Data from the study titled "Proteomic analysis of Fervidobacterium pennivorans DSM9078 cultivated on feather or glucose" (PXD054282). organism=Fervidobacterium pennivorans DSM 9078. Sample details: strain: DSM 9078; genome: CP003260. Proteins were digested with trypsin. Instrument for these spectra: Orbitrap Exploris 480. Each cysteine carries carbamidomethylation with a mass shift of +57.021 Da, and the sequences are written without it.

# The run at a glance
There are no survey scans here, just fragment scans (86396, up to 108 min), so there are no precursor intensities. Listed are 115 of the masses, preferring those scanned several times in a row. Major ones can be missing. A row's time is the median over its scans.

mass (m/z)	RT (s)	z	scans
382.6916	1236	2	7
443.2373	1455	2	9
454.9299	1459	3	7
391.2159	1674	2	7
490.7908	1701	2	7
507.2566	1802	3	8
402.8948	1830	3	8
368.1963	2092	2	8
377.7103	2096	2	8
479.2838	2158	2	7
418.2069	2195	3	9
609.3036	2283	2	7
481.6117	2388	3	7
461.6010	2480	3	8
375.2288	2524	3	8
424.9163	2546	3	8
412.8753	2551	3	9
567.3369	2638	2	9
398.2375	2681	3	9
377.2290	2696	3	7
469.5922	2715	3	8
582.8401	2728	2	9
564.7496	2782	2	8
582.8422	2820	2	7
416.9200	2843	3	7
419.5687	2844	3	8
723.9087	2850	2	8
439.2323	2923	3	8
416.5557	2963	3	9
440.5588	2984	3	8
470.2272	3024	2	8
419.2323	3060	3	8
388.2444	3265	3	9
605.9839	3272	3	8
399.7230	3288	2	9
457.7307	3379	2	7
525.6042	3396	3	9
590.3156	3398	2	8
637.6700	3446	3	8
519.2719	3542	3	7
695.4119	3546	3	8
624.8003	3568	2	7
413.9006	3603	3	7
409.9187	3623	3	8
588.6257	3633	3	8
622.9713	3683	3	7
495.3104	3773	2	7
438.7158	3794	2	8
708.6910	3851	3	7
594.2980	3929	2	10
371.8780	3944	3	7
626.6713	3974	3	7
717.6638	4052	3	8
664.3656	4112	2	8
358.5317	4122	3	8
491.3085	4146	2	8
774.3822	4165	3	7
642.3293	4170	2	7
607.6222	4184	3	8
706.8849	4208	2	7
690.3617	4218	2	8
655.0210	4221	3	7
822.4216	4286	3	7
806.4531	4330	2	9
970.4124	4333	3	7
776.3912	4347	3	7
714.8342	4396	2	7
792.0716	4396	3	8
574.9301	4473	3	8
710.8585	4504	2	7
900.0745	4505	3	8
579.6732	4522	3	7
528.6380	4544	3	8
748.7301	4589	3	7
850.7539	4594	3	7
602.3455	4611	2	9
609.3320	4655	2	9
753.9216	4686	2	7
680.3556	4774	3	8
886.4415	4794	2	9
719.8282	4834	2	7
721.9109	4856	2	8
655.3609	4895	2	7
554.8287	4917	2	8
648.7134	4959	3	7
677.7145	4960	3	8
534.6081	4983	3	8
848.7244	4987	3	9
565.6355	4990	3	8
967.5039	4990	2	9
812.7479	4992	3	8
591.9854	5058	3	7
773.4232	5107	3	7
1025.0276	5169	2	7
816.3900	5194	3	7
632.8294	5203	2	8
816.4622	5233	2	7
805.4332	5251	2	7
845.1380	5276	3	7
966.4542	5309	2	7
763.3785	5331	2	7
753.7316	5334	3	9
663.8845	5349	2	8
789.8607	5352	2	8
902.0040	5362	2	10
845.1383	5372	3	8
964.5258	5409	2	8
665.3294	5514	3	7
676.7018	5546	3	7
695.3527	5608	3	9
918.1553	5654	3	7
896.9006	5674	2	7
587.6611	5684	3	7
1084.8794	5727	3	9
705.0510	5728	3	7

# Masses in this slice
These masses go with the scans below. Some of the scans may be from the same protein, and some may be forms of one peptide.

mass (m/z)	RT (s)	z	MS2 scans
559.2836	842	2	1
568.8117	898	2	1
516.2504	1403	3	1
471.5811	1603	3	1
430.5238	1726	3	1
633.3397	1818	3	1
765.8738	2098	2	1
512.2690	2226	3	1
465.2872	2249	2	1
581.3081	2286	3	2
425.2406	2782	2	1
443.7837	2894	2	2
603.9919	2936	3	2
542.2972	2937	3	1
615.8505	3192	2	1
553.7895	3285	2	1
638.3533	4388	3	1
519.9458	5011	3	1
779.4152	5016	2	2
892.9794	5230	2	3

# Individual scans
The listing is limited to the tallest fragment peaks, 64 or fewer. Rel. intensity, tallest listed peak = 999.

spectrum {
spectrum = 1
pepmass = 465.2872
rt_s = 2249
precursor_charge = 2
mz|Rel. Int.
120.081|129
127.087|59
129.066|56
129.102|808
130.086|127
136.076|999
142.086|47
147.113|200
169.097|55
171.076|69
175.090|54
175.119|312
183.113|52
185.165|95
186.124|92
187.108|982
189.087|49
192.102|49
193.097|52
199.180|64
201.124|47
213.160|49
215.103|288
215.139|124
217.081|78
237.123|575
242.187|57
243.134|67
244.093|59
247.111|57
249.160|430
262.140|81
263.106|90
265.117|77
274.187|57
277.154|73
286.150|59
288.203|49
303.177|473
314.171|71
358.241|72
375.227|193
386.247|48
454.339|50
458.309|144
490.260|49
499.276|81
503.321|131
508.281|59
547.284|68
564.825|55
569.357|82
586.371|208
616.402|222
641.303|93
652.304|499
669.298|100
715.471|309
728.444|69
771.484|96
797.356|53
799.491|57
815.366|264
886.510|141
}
What each peak is: 147.113 [y1 +K], 262.140 [y2 +D], 375.227 [y3 +L], 503.321 [y4 +K], 616.402 [y5 +L], 715.471 [y6 +V], 358.241 [y6^2], 215.103 [b2 +DV], 314.171 [b3 +V], 129.102 [y1-H2O], 130.086 [y1-NH3], 187.108 [a2], 454.339 [int VLKL]
Best hit: DVVLKLDK [99%]
Source protein: ATPase component of uncharacterized ABC-type transporter (Ferpe_0005, H9U9H5)

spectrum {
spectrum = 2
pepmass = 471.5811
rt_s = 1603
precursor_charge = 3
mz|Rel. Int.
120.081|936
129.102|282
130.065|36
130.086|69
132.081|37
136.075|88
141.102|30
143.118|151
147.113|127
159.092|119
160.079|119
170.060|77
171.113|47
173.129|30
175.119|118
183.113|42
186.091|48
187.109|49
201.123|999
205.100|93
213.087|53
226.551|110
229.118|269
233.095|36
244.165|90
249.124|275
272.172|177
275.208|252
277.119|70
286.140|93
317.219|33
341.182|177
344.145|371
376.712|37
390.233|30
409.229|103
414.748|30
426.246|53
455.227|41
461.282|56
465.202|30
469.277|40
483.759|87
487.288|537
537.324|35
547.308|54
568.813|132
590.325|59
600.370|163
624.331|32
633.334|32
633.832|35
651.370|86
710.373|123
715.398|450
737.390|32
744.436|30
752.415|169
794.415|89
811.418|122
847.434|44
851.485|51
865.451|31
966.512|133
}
What each peak is: 175.119 [y1 +R], 272.172 [y2 +P], 409.229 [y3 +H], 537.324 [y4 +K], 651.370 [y5 +N], 752.415 [y6 +T], 376.712 [y6^2], 851.485 [y7 +V], 426.246 [y7^2], 966.512 [y8 +D], 483.759 [y8^2], 568.813 [y10^2 +GI], 633.334 [y11^2 +E], 277.119 [b2 +FE], 624.331 [y11-H2O^2], 249.124 [a2], 286.140 [int GID], 120.081 [imm F], 633.832 [y11^2 M+1]
Best hit: FEGIDVTNKHPR [99%]
Source protein: ATPase component of uncharacterized ABC-type transporter (Ferpe_0005, H9U9H5)

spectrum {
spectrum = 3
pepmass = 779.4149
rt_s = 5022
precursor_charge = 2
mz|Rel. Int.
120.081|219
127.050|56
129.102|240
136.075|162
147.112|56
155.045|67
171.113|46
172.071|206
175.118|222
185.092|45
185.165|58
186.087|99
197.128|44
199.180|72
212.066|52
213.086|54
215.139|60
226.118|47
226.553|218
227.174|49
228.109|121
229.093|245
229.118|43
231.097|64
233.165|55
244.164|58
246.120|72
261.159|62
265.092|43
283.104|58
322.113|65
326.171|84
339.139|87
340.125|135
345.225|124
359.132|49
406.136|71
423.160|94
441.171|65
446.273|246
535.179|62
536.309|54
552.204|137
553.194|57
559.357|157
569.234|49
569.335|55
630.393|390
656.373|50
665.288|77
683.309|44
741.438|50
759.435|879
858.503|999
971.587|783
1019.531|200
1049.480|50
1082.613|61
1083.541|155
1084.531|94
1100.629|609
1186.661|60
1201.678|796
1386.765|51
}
What each peak is: 175.118 [y1 +R], 345.225 [y3 +GL], 446.273 [y4 +T], 559.357 [y5 +I], 630.393 [y6 +A], 759.435 [y7 +E], 858.503 [y8 +V], 971.587 [y9 +L], 1100.629 [y10 +E], 1201.678 [y11 +T], 1386.765 [y13 +GQ], 172.071 [b2 +GN], 229.093 [b3 +G], 1082.613 [y10-H2O], 656.373 [y12-H2O^2], 155.045 [b2-NH3], 212.066 [b3-NH3], 339.139 [b4-H2O], 340.125 [b4-NH3], 441.171 [b5-NH3], 569.234 [b6-H2O], 171.113 [int GL], 186.087 [int GQ], 197.128 [int IT-H2O], 213.086 [int TE-H2O], 215.139 [int IT], 229.118 [int VE], 231.097 [int TE]
Best hit: GNGQTELVEAITGLR [99%]
Source protein: ATPase component of uncharacterized ABC-type transporter (Ferpe_0005, H9U9H5)

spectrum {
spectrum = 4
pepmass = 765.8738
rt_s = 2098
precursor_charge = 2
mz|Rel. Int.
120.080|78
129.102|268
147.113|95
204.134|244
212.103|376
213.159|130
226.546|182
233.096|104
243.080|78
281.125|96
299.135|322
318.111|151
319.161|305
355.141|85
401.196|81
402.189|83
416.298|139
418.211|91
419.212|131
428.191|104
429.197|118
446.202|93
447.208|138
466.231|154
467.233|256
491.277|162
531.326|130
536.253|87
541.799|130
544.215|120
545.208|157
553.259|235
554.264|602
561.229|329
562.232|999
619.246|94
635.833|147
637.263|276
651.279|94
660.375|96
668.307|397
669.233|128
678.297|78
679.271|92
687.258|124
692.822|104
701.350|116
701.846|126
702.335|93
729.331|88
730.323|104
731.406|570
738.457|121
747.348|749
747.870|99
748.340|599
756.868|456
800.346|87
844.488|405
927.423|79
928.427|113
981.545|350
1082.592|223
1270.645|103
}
What each peak is: 147.113 [y1 +K], 416.298 [y3 +RL], 531.326 [y4 +D], 660.375 [y5 +E], 731.406 [y6 +A], 844.488 [y7 +I], 981.545 [y8 +H], 491.277 [y8^2], 1082.592 [y9 +T], 541.799 [y9^2], 1270.645 [y11 +GM], 635.833 [y11^2], 701.350 [y12^2 +M], 318.111 [b3 +EMG], 687.258 [b6 +MTH], 800.346 [b7 +I], 692.822 [b12^2], 129.102 [y1-H2O], 243.080 [b2-H2O], 233.096 [a2], 756.868 [parent-H2O^2], 429.197 [int IAED], 701.846 [y12^2 M+1]
Best hit: EMGMTHIAEDRLK [99%]
Source protein: ATPase component of uncharacterized ABC-type transporter (Ferpe_0005, H9U9H5)

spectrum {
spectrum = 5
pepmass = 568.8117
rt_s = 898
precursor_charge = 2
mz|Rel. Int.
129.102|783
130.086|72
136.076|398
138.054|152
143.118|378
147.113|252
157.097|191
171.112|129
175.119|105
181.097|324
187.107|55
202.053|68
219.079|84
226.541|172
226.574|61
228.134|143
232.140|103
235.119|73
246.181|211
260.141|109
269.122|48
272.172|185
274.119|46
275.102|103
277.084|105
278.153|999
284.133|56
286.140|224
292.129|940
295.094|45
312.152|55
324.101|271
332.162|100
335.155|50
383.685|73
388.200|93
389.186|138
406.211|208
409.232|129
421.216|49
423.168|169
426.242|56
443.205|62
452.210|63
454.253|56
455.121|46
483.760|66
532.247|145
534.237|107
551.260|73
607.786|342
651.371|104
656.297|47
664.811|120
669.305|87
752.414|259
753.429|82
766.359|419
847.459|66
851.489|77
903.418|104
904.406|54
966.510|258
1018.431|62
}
Against scan 2, this peptide measures about 276.11 Da lighter. Shared peaks include that scan's y2, y3, y5, y6, y7, y7^2, y8 and y8^2.
What each peak is: 175.119 [y1 +R], 272.172 [y2 +P], 409.232 [y3 +H], 651.371 [y5 +NK], 752.414 [y6 +T], 851.489 [y7 +V], 426.242 [y7^2], 966.510 [y8 +D], 483.760 [y8^2], 171.112 [b2 +GI], 286.140 [b3 +D], 143.118 [a2]
Best hit: GIDVTNKHPR [99%]
Source protein: ATPase component of uncharacterized ABC-type transporter (Ferpe_0005, H9U9H5)

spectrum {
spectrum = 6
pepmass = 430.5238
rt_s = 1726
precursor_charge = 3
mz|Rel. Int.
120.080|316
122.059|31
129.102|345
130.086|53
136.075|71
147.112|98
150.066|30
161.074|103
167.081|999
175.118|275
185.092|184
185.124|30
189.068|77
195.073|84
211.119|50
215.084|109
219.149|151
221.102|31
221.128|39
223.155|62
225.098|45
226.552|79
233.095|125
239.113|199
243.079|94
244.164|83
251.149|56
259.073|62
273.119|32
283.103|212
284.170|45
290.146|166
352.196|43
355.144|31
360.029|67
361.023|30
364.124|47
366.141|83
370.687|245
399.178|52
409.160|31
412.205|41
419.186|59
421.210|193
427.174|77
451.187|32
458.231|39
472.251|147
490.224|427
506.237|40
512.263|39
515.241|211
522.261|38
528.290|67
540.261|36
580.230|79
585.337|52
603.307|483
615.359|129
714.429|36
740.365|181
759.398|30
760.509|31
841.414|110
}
Against scan 4, the neutral mass is about 241.18 Da lighter. Moved by the same mass: scan 4's y3 to 175.118 (y1 here), y4 to 290.146 (y2 here), y5 to 419.186 (y3 here), y6 to 490.224 (y4 here), y7 to 603.307 (y5 here).
What each peak is: 175.118 [y1 +R], 290.146 [y2 +D], 419.186 [y3 +E], 490.224 [y4 +A], 603.307 [y5 +I], 740.365 [y6 +H], 370.687 [y6^2], 841.414 [y7 +T], 421.210 [y7^2], 515.241 [y9^2 +GM], 273.119 [y2-NH3], 412.205 [y7-H2O^2], 506.237 [y9-H2O^2], 243.079 [b2-H2O], 233.095 [a2], 352.196 [int THI], 427.174 [int GMTH]
Best hit: EMGMTHIAEDR [99%]
Source protein: ATPase component of uncharacterized ABC-type transporter (Ferpe_0005, H9U9H5)

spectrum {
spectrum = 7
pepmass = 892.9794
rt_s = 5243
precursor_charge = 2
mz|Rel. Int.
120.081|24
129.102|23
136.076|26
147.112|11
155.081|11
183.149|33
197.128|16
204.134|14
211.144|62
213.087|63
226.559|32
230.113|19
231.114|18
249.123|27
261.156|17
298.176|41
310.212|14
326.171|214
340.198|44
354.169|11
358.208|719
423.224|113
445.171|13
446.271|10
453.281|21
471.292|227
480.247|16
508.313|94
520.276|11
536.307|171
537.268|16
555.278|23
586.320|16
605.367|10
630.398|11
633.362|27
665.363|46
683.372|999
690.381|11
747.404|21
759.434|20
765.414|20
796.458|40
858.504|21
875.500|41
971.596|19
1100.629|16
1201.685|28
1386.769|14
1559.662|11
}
Against scan 3, the neutral mass is about 227.13 Da heavier. Recurring here: that scan's y4, y6, y7, y8, y9, y10, y11 and y13.
What each peak is: 446.271 [y4], 630.398 [y6 +AI], 759.434 [y7 +E], 858.504 [y8 +V], 971.596 [y9 +L], 1100.629 [y10 +E], 1201.685 [y11 +T], 665.363 [y12^2 +Q], 1386.769 [y13 +G], 129.102 [a2]
Best hit: GVAGNGQTELVEAITGLR [90%]
Source protein: ATPase component of uncharacterized ABC-type transporter (Ferpe_0005, H9U9H5)

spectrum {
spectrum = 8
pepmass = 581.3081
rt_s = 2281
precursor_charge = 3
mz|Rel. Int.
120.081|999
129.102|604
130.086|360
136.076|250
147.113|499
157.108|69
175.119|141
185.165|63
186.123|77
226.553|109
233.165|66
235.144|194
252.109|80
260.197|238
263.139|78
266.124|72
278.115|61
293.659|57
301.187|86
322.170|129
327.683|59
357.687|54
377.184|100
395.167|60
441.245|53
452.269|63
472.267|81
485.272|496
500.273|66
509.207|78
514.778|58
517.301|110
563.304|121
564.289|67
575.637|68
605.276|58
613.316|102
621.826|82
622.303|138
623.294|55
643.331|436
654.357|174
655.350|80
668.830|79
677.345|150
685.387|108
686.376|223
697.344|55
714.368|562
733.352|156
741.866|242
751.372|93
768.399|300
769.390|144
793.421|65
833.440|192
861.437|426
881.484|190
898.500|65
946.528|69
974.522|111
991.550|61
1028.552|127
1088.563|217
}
What each peak is: 147.113 [y1 +K], 260.197 [y2 +I], 517.301 [y4 +QE], 654.357 [y5 +H], 327.683 [y5^2], 768.399 [y6 +N], 881.484 [y7 +L], 441.245 [y7^2], 1028.552 [y8 +F], 514.778 [y8^2], 472.267 [b4], 293.659 [b5^2 +N], 643.331 [b6 +G], 322.170 [b6^2], 714.368 [b7 +A], 357.687 [b7^2], 861.437 [b8 +F], 974.522 [b9 +L], 1088.563 [b10 +N], 613.316 [b11^2 +H], 677.345 [b12^2 +Q], 741.866 [b13^2 +E], 129.102 [y1-H2O], 130.086 [y1-NH3], 500.273 [y4-NH3], 751.372 [y6-NH3], 697.344 [b7-NH3], 668.830 [b12-NH3^2], 733.352 [b13-NH3^2], 686.376 [a7], 833.440 [a8], 946.528 [a9], 575.637 [parent-NH3^3], 252.109 [int NH], 266.124 [int HQ], 395.167 [int HQE], 509.207 [int NHQE], 120.081 [imm F]
Best hit: RPFANGAFLNHQEIK [99%]
Source protein: ATPase component of uncharacterized ABC-type transporter (Ferpe_0005, H9U9H5)
Another precursor seems to contribute: VYNVTVPPSGK, 2+, precursor 580.82. Ions: 263.139 [b2], 377.184 [b3], 485.272 [y5], 685.387 [y7], 898.500 [y9]

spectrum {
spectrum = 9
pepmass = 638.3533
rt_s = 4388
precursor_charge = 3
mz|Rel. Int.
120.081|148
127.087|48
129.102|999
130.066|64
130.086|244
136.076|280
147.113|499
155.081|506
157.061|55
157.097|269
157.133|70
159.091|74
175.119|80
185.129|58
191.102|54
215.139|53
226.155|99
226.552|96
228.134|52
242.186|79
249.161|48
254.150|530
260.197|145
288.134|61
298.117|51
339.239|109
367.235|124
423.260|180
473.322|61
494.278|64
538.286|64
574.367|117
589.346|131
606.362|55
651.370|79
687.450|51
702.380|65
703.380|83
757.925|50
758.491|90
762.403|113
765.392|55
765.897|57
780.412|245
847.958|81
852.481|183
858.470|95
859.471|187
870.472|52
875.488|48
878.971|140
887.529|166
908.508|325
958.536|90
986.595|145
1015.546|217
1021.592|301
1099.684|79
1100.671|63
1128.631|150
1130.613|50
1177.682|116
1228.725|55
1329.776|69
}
Compared with scan 7, the neutral mass is about 128.09 Da heavier. Shifted by that mass: that scan's y4 to 574.367 (y5 here), y6 to 758.491 (y7 here), y7 to 887.529 (y8 here), y8 to 986.595 (y9 here), y9 to 1099.684 (y10 here).
What each peak is: 147.113 [y1 +K], 473.322 [y4 +GLR], 574.367 [y5 +T], 687.450 [y6 +I], 758.491 [y7 +A], 887.529 [y8 +E], 986.595 [y9 +V], 1099.684 [y10 +L], 1228.725 [y11 +E], 1329.776 [y12 +T], 757.925 [y14^2 +GQ], 878.971 [y17^2 +AGN], 157.097 [b2 +GV], 228.134 [b3 +A], 130.086 [y1-NH3], 870.472 [y17-NH3^2], 129.102 [a2]
Best hit: GVAGNGQTELVEAITGLRK [95%]
Source protein: ATPase component of uncharacterized ABC-type transporter (Ferpe_0005, H9U9H5)

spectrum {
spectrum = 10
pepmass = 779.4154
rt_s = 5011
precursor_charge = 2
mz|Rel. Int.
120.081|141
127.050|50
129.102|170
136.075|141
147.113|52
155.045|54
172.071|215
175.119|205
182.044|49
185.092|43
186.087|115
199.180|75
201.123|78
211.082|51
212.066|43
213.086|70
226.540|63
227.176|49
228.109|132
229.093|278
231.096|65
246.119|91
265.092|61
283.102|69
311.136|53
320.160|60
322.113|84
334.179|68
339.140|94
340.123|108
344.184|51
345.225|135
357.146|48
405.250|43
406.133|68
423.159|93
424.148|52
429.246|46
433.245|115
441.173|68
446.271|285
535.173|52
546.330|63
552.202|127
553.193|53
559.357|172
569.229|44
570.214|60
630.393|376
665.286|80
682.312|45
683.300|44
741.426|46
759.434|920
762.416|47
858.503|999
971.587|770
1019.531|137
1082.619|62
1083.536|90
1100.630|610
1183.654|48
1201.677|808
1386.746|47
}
The same precursor as scan 3 and at about the same time. The peaks in common include that scan's y5, y6, y7, y8, y9, y10, y11 and y13.
What each peak is: 175.119 [y1 +R], 345.225 [y3 +GL], 446.271 [y4 +T], 559.357 [y5 +I], 630.393 [y6 +A], 759.434 [y7 +E], 858.503 [y8 +V], 971.587 [y9 +L], 1100.630 [y10 +E], 1201.677 [y11 +T], 1386.746 [y13 +GQ], 172.071 [b2 +GN], 229.093 [b3 +G], 429.246 [y4-NH3], 741.426 [y7-H2O], 1082.619 [y10-H2O], 155.045 [b2-NH3], 211.082 [b3-H2O], 212.066 [b3-NH3], 339.140 [b4-H2O], 340.123 [b4-NH3], 441.173 [b5-NH3], 569.229 [b6-H2O], 570.214 [b6-NH3], 682.312 [b7-H2O], 683.300 [b7-NH3], 186.087 [int GQ], 213.086 [int TE-H2O], 231.096 [int TE], 344.184 [int TEL]
Best hit: GNGQTELVEAITGLR [99%]
Source protein: ATPase component of uncharacterized ABC-type transporter (Ferpe_0005, H9U9H5)

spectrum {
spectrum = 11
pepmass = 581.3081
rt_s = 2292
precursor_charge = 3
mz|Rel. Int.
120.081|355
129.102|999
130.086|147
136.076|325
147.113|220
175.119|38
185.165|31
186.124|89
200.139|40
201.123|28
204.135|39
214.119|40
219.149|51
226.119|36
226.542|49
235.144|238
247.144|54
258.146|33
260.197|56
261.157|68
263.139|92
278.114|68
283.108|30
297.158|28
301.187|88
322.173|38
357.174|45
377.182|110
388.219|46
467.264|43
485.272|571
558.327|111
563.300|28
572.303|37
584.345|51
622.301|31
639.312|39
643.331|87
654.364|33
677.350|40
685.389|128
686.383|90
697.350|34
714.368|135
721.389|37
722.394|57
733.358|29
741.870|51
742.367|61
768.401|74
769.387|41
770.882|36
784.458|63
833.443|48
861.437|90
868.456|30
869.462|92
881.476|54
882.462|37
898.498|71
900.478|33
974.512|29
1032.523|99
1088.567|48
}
Same precursor as scan 8 and at about the same time. Shared peaks include scan 8's b10, b12^2, b13^2, y1, y2, y5, y6 and y7.
What each peak is: 147.113 [y1 +K], 260.197 [y2 +I], 654.364 [y5 +HQE], 768.401 [y6 +N], 881.476 [y7 +L], 643.331 [b6], 322.173 [b6^2], 714.368 [b7 +A], 861.437 [b8 +F], 974.512 [b9 +L], 1088.567 [b10 +N], 677.350 [b12^2 +HQ], 741.870 [b13^2 +E], 129.102 [y1-H2O], 130.086 [y1-NH3], 697.350 [b7-NH3], 733.358 [b13-NH3^2], 833.443 [a8], 120.081 [imm F], 742.367 [b13^2 M+1]
Best hit: RPFANGAFLNHQEIK [99%]
Source protein: ATPase component of uncharacterized ABC-type transporter (Ferpe_0005, H9U9H5)
Another precursor seems to contribute: VYNVTVPPSGK, 2+, precursor 580.82. Ions: 204.135 [y2], 263.139 [b2], 377.182 [b3], 388.219 [y4], 485.272 [y5], 584.345 [y6], 685.389 [y7], 784.458 [y8], 898.498 [y9]

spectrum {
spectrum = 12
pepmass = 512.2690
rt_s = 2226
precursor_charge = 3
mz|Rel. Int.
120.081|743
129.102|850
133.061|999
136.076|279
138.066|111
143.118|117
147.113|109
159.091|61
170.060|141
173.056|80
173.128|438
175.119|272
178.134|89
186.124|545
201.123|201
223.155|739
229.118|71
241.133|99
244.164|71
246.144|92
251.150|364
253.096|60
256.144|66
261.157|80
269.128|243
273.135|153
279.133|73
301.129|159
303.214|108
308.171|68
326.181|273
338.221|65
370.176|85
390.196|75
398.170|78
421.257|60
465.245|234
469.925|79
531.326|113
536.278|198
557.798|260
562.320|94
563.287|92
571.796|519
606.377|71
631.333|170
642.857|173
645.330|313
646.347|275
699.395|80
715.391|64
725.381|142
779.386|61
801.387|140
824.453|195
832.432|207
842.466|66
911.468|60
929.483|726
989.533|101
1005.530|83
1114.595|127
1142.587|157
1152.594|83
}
What each peak is: 133.061 [y1 +N], 246.144 [y2 +L], 301.129 [b2 +HY], 536.278 [b9^2], 1142.587 [b10 +A], 571.796 [b10^2], 645.330 [b11^2 +F], 229.118 [y2-NH3], 563.287 [b10-NH3^2], 273.135 [a2], 1114.595 [a10], 120.081 [imm F], 136.076 [imm Y]
Best hit: HYKRPFANGAFLN [80%]
Source protein: ATPase component of uncharacterized ABC-type transporter (Ferpe_0005, H9U9H5), if the peptide is right

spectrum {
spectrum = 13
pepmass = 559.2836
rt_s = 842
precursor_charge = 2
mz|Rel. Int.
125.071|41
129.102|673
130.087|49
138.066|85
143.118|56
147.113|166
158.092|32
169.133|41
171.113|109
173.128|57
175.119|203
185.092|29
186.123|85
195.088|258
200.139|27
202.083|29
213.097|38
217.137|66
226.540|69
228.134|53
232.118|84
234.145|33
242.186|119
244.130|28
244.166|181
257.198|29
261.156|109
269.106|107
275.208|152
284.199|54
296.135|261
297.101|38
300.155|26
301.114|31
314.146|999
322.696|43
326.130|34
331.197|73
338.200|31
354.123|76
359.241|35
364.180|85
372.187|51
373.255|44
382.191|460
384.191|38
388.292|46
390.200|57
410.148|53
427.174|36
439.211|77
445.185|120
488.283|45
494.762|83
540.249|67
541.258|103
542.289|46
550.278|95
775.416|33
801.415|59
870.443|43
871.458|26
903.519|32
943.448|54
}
What each peak is: 175.119 [y1 +R], 359.241 [y3 +IA], 488.283 [y4 +E], 322.696 [y5^2 +R], 494.762 [y8^2 +TNE], 943.448 [b8], 158.092 [y1-NH3], 870.443 [y7-NH3], 550.278 [parent-H2O^2]
Best hit: ETNEREIAR [90%]
Source protein: ATPase component of uncharacterized ABC-type transporter (Ferpe_0005, H9U9H5)

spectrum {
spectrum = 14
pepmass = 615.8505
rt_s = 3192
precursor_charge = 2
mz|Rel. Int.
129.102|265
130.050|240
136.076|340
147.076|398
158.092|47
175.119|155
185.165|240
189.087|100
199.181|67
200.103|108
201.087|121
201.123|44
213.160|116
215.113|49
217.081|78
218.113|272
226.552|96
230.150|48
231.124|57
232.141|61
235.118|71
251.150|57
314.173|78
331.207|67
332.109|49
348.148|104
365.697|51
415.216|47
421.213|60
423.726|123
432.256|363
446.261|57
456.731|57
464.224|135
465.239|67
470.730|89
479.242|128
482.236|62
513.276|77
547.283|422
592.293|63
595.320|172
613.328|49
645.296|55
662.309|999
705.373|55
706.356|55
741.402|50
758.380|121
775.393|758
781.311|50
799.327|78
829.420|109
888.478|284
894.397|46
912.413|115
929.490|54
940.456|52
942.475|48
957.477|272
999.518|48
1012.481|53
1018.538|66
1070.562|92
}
What each peak is: 592.293 [y5], 705.373 [y6 +I], 1018.538 [y9 +AEL], 213.160 [b2 +VI], 217.081 [y2-NH3], 929.490 [y8-H2O], 185.165 [a2]
Best hit: VIAELITKETN [50%]
Source protein: ATPase component of uncharacterized ABC-type transporter (Ferpe_0005, H9U9H5), if the peptide is right

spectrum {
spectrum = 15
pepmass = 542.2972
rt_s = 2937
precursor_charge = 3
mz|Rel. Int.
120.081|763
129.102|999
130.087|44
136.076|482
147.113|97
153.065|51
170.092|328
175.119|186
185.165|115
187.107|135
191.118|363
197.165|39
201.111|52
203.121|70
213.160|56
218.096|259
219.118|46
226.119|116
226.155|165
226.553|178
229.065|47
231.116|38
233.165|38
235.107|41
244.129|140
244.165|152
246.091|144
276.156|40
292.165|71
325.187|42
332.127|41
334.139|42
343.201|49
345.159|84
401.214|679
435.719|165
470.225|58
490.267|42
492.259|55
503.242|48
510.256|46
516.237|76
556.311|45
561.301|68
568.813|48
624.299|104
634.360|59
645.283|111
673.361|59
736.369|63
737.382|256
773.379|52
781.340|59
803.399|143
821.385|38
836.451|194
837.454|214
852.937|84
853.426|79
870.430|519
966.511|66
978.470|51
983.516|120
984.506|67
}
What each peak is: -
Best hit: no reliable match

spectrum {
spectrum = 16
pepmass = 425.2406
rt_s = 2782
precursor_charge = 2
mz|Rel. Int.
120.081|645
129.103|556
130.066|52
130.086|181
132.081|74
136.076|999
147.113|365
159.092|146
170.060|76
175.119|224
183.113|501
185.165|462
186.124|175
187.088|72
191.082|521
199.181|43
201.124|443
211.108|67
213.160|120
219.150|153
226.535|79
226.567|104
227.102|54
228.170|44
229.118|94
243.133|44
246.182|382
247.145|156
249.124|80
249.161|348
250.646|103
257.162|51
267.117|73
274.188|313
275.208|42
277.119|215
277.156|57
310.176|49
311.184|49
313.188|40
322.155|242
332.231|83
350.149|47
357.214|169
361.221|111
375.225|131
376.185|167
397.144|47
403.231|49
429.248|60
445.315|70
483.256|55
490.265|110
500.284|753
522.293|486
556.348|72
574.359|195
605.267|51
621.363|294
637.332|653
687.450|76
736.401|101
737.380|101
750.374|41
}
What each peak is: 147.113 [y1 +K], 246.182 [y2 +V], 375.225 [y3 +E], 522.293 [y4 +F], 621.363 [y5 +V], 311.184 [y5^2], 229.118 [b2 +EV], 129.103 [y1-H2O], 130.086 [y1-NH3], 228.170 [y2-H2O], 357.214 [y3-H2O], 211.108 [b2-H2O], 310.176 [b3-H2O], 201.124 [a2], 376.185 [int VFE], 120.081 [imm F]
Best hit: EVVFEVK [90%]
Source protein: ATPase component of uncharacterized ABC-type transporter (Ferpe_0005, H9U9H5)

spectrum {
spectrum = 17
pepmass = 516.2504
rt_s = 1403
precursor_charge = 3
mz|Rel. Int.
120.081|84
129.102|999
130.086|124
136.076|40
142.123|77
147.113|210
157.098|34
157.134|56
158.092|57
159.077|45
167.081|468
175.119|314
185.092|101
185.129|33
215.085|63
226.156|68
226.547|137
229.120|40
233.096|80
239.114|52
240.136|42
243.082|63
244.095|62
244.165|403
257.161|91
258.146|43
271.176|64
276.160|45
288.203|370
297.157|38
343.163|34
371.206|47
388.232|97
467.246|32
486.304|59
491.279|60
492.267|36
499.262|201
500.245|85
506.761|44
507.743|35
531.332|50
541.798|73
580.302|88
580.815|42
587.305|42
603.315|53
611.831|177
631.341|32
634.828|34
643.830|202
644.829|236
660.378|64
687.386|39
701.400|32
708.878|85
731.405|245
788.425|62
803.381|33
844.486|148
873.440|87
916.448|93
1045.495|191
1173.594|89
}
Relative to scan 4, this peptide measures about 16.00 Da heavier. Shared peaks include that scan's y1, y4, y5, y6, y7, y8^2 and y9^2. Moved by the same mass, divided by the ion's charge: scan 4's y11^2 to 643.830.
What each peak is: 147.113 [y1 +K], 531.332 [y4 +DRL], 660.378 [y5 +E], 731.405 [y6 +A], 844.486 [y7 +I], 491.279 [y8^2 +H], 541.798 [y9^2 +T], 643.830 [y11^2 +GM(+15.99)], 129.102 [y1-H2O], 130.086 [y1-NH3], 257.161 [y4-H2O^2], 611.831 [y11-CH4SO^2], 634.828 [y11-H2O^2], 243.082 [b2-H2O], 233.096 [a2]
Best hit: EMGM(+15.99)THIAEDRLK [99%]
Source protein: ATPase component of uncharacterized ABC-type transporter (Ferpe_0005, H9U9H5)

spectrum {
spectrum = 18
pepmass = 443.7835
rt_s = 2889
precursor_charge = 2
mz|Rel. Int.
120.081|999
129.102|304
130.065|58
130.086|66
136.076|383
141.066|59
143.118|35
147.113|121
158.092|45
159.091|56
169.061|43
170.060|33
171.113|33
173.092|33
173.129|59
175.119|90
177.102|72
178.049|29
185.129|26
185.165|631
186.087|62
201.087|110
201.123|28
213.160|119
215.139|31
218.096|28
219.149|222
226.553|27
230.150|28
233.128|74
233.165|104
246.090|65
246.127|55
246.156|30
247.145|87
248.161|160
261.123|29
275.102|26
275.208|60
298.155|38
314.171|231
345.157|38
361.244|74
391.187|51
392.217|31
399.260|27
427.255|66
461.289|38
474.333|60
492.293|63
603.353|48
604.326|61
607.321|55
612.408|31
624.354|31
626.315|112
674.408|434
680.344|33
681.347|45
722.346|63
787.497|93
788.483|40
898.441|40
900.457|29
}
What each peak is: 147.113 [y1 +K], 248.161 [y2 +T], 361.244 [y3 +I], 474.333 [y4 +L], 674.408 [y6 +AE], 787.497 [y7 +I], 213.160 [b2 +VI], 129.102 [y1-H2O], 130.086 [y1-NH3], 230.150 [y2-H2O], 185.165 [a2], 314.171 [int IAE], 427.255 [int IAEL]
Best hit: VIAELITK [99%]
Source protein: ATPase component of uncharacterized ABC-type transporter (Ferpe_0005, H9U9H5)

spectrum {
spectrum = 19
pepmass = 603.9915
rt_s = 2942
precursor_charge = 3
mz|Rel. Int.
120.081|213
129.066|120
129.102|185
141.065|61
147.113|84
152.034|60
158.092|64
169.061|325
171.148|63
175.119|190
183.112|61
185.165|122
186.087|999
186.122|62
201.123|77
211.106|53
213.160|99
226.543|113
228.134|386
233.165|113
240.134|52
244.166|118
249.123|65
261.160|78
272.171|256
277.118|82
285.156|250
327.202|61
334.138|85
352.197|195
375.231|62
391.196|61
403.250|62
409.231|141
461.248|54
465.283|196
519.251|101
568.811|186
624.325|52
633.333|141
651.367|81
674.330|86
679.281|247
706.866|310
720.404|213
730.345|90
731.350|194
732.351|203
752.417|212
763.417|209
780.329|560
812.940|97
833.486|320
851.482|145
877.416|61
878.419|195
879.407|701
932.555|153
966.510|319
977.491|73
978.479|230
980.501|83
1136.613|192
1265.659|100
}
Compared with scan 2, the neutral mass is about 397.23 Da heavier. The peaks in common include that scan's y2, y3, y5, y6, y7, y8, y10^2 and y11^2.
What each peak is: 175.119 [y1 +R], 272.171 [y2 +P], 409.231 [y3 +H], 651.367 [y5 +NK], 752.417 [y6 +T], 851.482 [y7 +V], 966.510 [y8 +D], 1136.613 [y10 +GI], 568.811 [y10^2], 1265.659 [y11 +E], 633.333 [y11^2], 706.866 [y12^2 +F], 812.940 [y14^2 +VL], 186.087 [b2 +GQ], 285.156 [b3 +V], 624.325 [y11-H2O^2], 169.061 [b2-NH3], 158.092 [a2], 183.112 [int VT-H2O], 185.165 [int VL-CO], 201.123 [int VT], 213.160 [int VL], 228.134 [int QV], 233.165 [int LF-CO], 249.123 [int FE-CO], 261.160 [int LF], 277.118 [int FE], 334.138 [int FEG], 120.081 [imm F]
Best hit: GQVLFEGIDVTNKHPR [99%]
Source protein: ATPase component of uncharacterized ABC-type transporter (Ferpe_0005, H9U9H5)

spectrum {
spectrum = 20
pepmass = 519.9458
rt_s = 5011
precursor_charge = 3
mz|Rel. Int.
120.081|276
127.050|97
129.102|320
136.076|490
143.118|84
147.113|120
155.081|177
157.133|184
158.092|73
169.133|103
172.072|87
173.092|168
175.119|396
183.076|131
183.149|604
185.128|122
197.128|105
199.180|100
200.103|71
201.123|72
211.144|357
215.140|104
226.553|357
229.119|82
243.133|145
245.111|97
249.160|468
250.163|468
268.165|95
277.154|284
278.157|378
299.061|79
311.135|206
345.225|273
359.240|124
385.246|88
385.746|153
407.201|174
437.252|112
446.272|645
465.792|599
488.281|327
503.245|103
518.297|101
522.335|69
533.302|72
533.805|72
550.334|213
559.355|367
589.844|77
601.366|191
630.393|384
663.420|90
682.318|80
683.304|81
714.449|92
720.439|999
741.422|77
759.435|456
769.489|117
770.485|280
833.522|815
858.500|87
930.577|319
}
The same neutral mass as scan 3, in a different charge state and at about the same time. The peaks in common include that scan's b2, y1, y3, y4, y5, y6, y7 and y8.
What each peak is: 175.119 [y1 +R], 345.225 [y3 +GL], 446.272 [y4 +T], 559.355 [y5 +I], 630.393 [y6 +A], 759.435 [y7 +E], 858.500 [y8 +V], 172.072 [b2 +GN], 158.092 [y1-NH3], 741.422 [y7-H2O], 682.318 [b7-H2O], 683.304 [b7-NH3], 385.246 [int ITGL]
Best hit: GNGQTELVEAITGLR [99%]
Source protein: ATPase component of uncharacterized ABC-type transporter (Ferpe_0005, H9U9H5)

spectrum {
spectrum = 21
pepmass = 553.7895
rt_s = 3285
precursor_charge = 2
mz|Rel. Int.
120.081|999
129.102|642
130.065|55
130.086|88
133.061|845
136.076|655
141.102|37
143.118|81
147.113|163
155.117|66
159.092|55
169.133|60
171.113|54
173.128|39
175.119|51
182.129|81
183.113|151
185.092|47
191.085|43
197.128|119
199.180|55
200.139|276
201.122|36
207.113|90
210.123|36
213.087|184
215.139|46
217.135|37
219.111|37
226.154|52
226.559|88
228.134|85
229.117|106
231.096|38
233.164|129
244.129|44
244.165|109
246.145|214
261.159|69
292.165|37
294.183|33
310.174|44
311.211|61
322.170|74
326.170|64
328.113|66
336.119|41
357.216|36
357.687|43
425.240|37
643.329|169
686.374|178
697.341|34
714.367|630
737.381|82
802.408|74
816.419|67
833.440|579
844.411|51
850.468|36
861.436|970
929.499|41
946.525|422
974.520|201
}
Relative to scan 8, the neutral mass is about 635.34 Da lighter. Recurring here: scan 8's b6, b6^2, b7, b7^2, b8 and b9. Shifted by that mass: scan 8's y6 to 133.061 (y1 here), y7 to 246.145 (y2 here).
What each peak is: 133.061 [y1 +N], 246.145 [y2 +L], 643.329 [b6], 322.170 [b6^2], 714.367 [b7 +A], 357.687 [b7^2], 861.436 [b8 +F], 974.520 [b9 +L], 228.134 [y2-H2O], 229.117 [y2-NH3], 697.341 [b7-NH3], 844.411 [b8-NH3], 686.374 [a7], 833.440 [a8], 946.525 [a9], 219.111 [int FA], 233.164 [int FL-CO], 261.159 [int FL], 120.081 [imm F]
Best hit: RPFANGAFLN [55%]
Source protein: ATPase component of uncharacterized ABC-type transporter (Ferpe_0005, H9U9H5), if the peptide is right

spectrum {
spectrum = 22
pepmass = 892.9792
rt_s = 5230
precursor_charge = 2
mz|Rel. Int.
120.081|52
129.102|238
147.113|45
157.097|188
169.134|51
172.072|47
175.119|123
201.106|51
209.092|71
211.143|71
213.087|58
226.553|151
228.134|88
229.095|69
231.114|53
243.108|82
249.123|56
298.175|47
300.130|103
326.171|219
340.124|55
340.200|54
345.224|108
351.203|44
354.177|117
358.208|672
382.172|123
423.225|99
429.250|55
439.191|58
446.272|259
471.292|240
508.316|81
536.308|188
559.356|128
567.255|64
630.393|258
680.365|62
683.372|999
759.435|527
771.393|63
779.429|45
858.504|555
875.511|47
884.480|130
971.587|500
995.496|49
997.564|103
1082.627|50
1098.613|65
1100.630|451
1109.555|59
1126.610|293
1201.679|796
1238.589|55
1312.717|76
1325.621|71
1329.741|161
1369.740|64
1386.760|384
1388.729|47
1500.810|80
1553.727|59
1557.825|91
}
The same precursor as scan 7 and at about the same time. The peaks in common include scan 7's y4, y6, y7, y8, y9, y10, y11 and y13.
What each peak is: 175.119 [y1 +R], 345.224 [y3 +GL], 446.272 [y4 +T], 559.356 [y5 +I], 630.393 [y6 +A], 759.435 [y7 +E], 858.504 [y8 +V], 971.587 [y9 +L], 1100.630 [y10 +E], 1201.679 [y11 +T], 1329.741 [y12 +Q], 1386.760 [y13 +G], 1500.810 [y14 +N], 1557.825 [y15 +G], 157.097 [b2 +GV], 228.134 [b3 +A], 429.250 [y4-NH3], 1082.627 [y10-H2O], 1312.717 [y12-NH3], 1369.740 [y13-NH3], 382.172 [b5-NH3], 439.191 [b6-NH3], 567.255 [b7-NH3], 129.102 [a2], 172.072 [int GN], 229.095 [int GNG], 243.108 [int AGN], 300.130 [int NGQ]
Best hit: GVAGNGQTELVEAITGLR [99%]
Source protein: ATPase component of uncharacterized ABC-type transporter (Ferpe_0005, H9U9H5)

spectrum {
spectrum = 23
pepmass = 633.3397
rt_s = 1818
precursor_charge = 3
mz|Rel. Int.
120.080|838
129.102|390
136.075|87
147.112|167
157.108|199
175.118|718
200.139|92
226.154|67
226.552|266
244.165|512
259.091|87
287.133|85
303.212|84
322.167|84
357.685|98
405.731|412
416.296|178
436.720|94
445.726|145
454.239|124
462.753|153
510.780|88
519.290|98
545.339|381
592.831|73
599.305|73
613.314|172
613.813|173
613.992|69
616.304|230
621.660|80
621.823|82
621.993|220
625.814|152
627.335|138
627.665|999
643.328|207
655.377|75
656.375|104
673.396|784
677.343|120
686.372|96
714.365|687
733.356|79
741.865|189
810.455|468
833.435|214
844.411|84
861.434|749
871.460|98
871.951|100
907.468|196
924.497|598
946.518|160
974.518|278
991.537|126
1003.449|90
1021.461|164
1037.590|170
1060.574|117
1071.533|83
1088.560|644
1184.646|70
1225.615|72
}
Against scan 8, this peptide measures about 156.09 Da heavier. Shared peaks include scan 8's b7, b7^2, b8, b9, b10, b11^2, b12^2 and b13^2. Moved by the same mass, divided by the ion's charge: that scan's y1 to 303.212 (y2 here), y2 to 416.296 (y3 here), y4 to 673.396 (y5 here), y5 to 810.455 (y6 here), y5^2 to 405.731 (y6^2 here).
What each peak is: 175.118 [y1 +R], 303.212 [y2 +K], 416.296 [y3 +I], 545.339 [y4 +E], 673.396 [y5 +Q], 810.455 [y6 +H], 405.731 [y6^2], 924.497 [y7 +N], 462.753 [y7^2], 1037.590 [y8 +L], 519.290 [y8^2], 1184.646 [y9 +F], 592.831 [y9^2], 871.460 [y15^2], 643.328 [b6], 322.167 [b6^2], 714.365 [b7 +A], 357.685 [b7^2], 861.434 [b8 +F], 974.518 [b9 +L], 1088.560 [b10 +N], 1225.615 [b11 +H], 613.314 [b11^2], 677.343 [b12^2 +Q], 741.865 [b13^2 +E], 157.108 [y1-H2O], 200.139 [y3-NH3^2], 656.375 [y5-NH3], 907.468 [y7-NH3], 454.239 [y7-NH3^2], 510.780 [y8-NH3^2], 844.411 [b8-NH3], 1071.533 [b10-NH3], 733.356 [b13-NH3^2], 686.372 [a7], 833.435 [a8], 946.518 [a9], 627.335 [parent-H2O^3], 627.665 [parent-NH3^3], 120.080 [imm F], 613.813 [b11^2 M+1]
Best hit: RPFANGAFLNHQEIKR [99%]
Source protein: ATPase component of uncharacterized ABC-type transporter (Ferpe_0005, H9U9H5)

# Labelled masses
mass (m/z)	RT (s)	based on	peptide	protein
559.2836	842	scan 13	ETNEREIAR	ATPase component of uncharacterized ABC-type transporter (H9U9H5)
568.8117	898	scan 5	GIDVTNKHPR	ATPase component of uncharacterized ABC-type transporter (H9U9H5)
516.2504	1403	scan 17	EMGM(+15.99)THIAEDRLK	ATPase component of uncharacterized ABC-type transporter (H9U9H5)
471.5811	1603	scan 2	FEGIDVTNKHPR	ATPase component of uncharacterized ABC-type transporter (H9U9H5)
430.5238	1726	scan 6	EMGMTHIAEDR	ATPase component of uncharacterized ABC-type transporter (H9U9H5)
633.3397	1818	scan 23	RPFANGAFLNHQEIKR	ATPase component of uncharacterized ABC-type transporter (H9U9H5)
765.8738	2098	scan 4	EMGMTHIAEDRLK	ATPase component of uncharacterized ABC-type transporter (H9U9H5)
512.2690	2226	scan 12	HYKRPFANGAFLN (uncertain)	ATPase component of uncharacterized ABC-type transporter (H9U9H5), if the peptide is right
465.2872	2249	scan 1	DVVLKLDK	ATPase component of uncharacterized ABC-type transporter (H9U9H5)
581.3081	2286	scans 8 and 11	RPFANGAFLNHQEIK	ATPase component of uncharacterized ABC-type transporter (H9U9H5)
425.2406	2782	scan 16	EVVFEVK	ATPase component of uncharacterized ABC-type transporter (H9U9H5)
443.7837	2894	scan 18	VIAELITK	ATPase component of uncharacterized ABC-type transporter (H9U9H5)
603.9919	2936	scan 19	GQVLFEGIDVTNKHPR	ATPase component of uncharacterized ABC-type transporter (H9U9H5)
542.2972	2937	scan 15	unknown	-
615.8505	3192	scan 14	VIAELITKETN (only a guess)	ATPase component of uncharacterized ABC-type transporter (H9U9H5), if the peptide is right
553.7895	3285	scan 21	RPFANGAFLN (uncertain)	ATPase component of uncharacterized ABC-type transporter (H9U9H5), if the peptide is right
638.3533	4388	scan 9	GVAGNGQTELVEAITGLRK	ATPase component of uncharacterized ABC-type transporter (H9U9H5)
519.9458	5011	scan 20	GNGQTELVEAITGLR	ATPase component of uncharacterized ABC-type transporter (H9U9H5)
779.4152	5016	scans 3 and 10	GNGQTELVEAITGLR	ATPase component of uncharacterized ABC-type transporter (H9U9H5)
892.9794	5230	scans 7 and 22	GVAGNGQTELVEAITGLR	ATPase component of uncharacterized ABC-type transporter (H9U9H5)

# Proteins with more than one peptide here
- Scans 1, 2, 3, 4, 5, 6, 7, 8, 9, 10, 11, 13, 16, 17, 18, 19, 20, 22 and 23: 14 peptides of ATPase component of uncharacterized ABC-type transporter (Ferpe_0005, H9U9H5). These scans cover residues 237-253, 259-266, 273-279, 309-327, 331-346, 350-362 and 383-398 of its 529 residues. Scans 12, 14 and 21 may belong here too.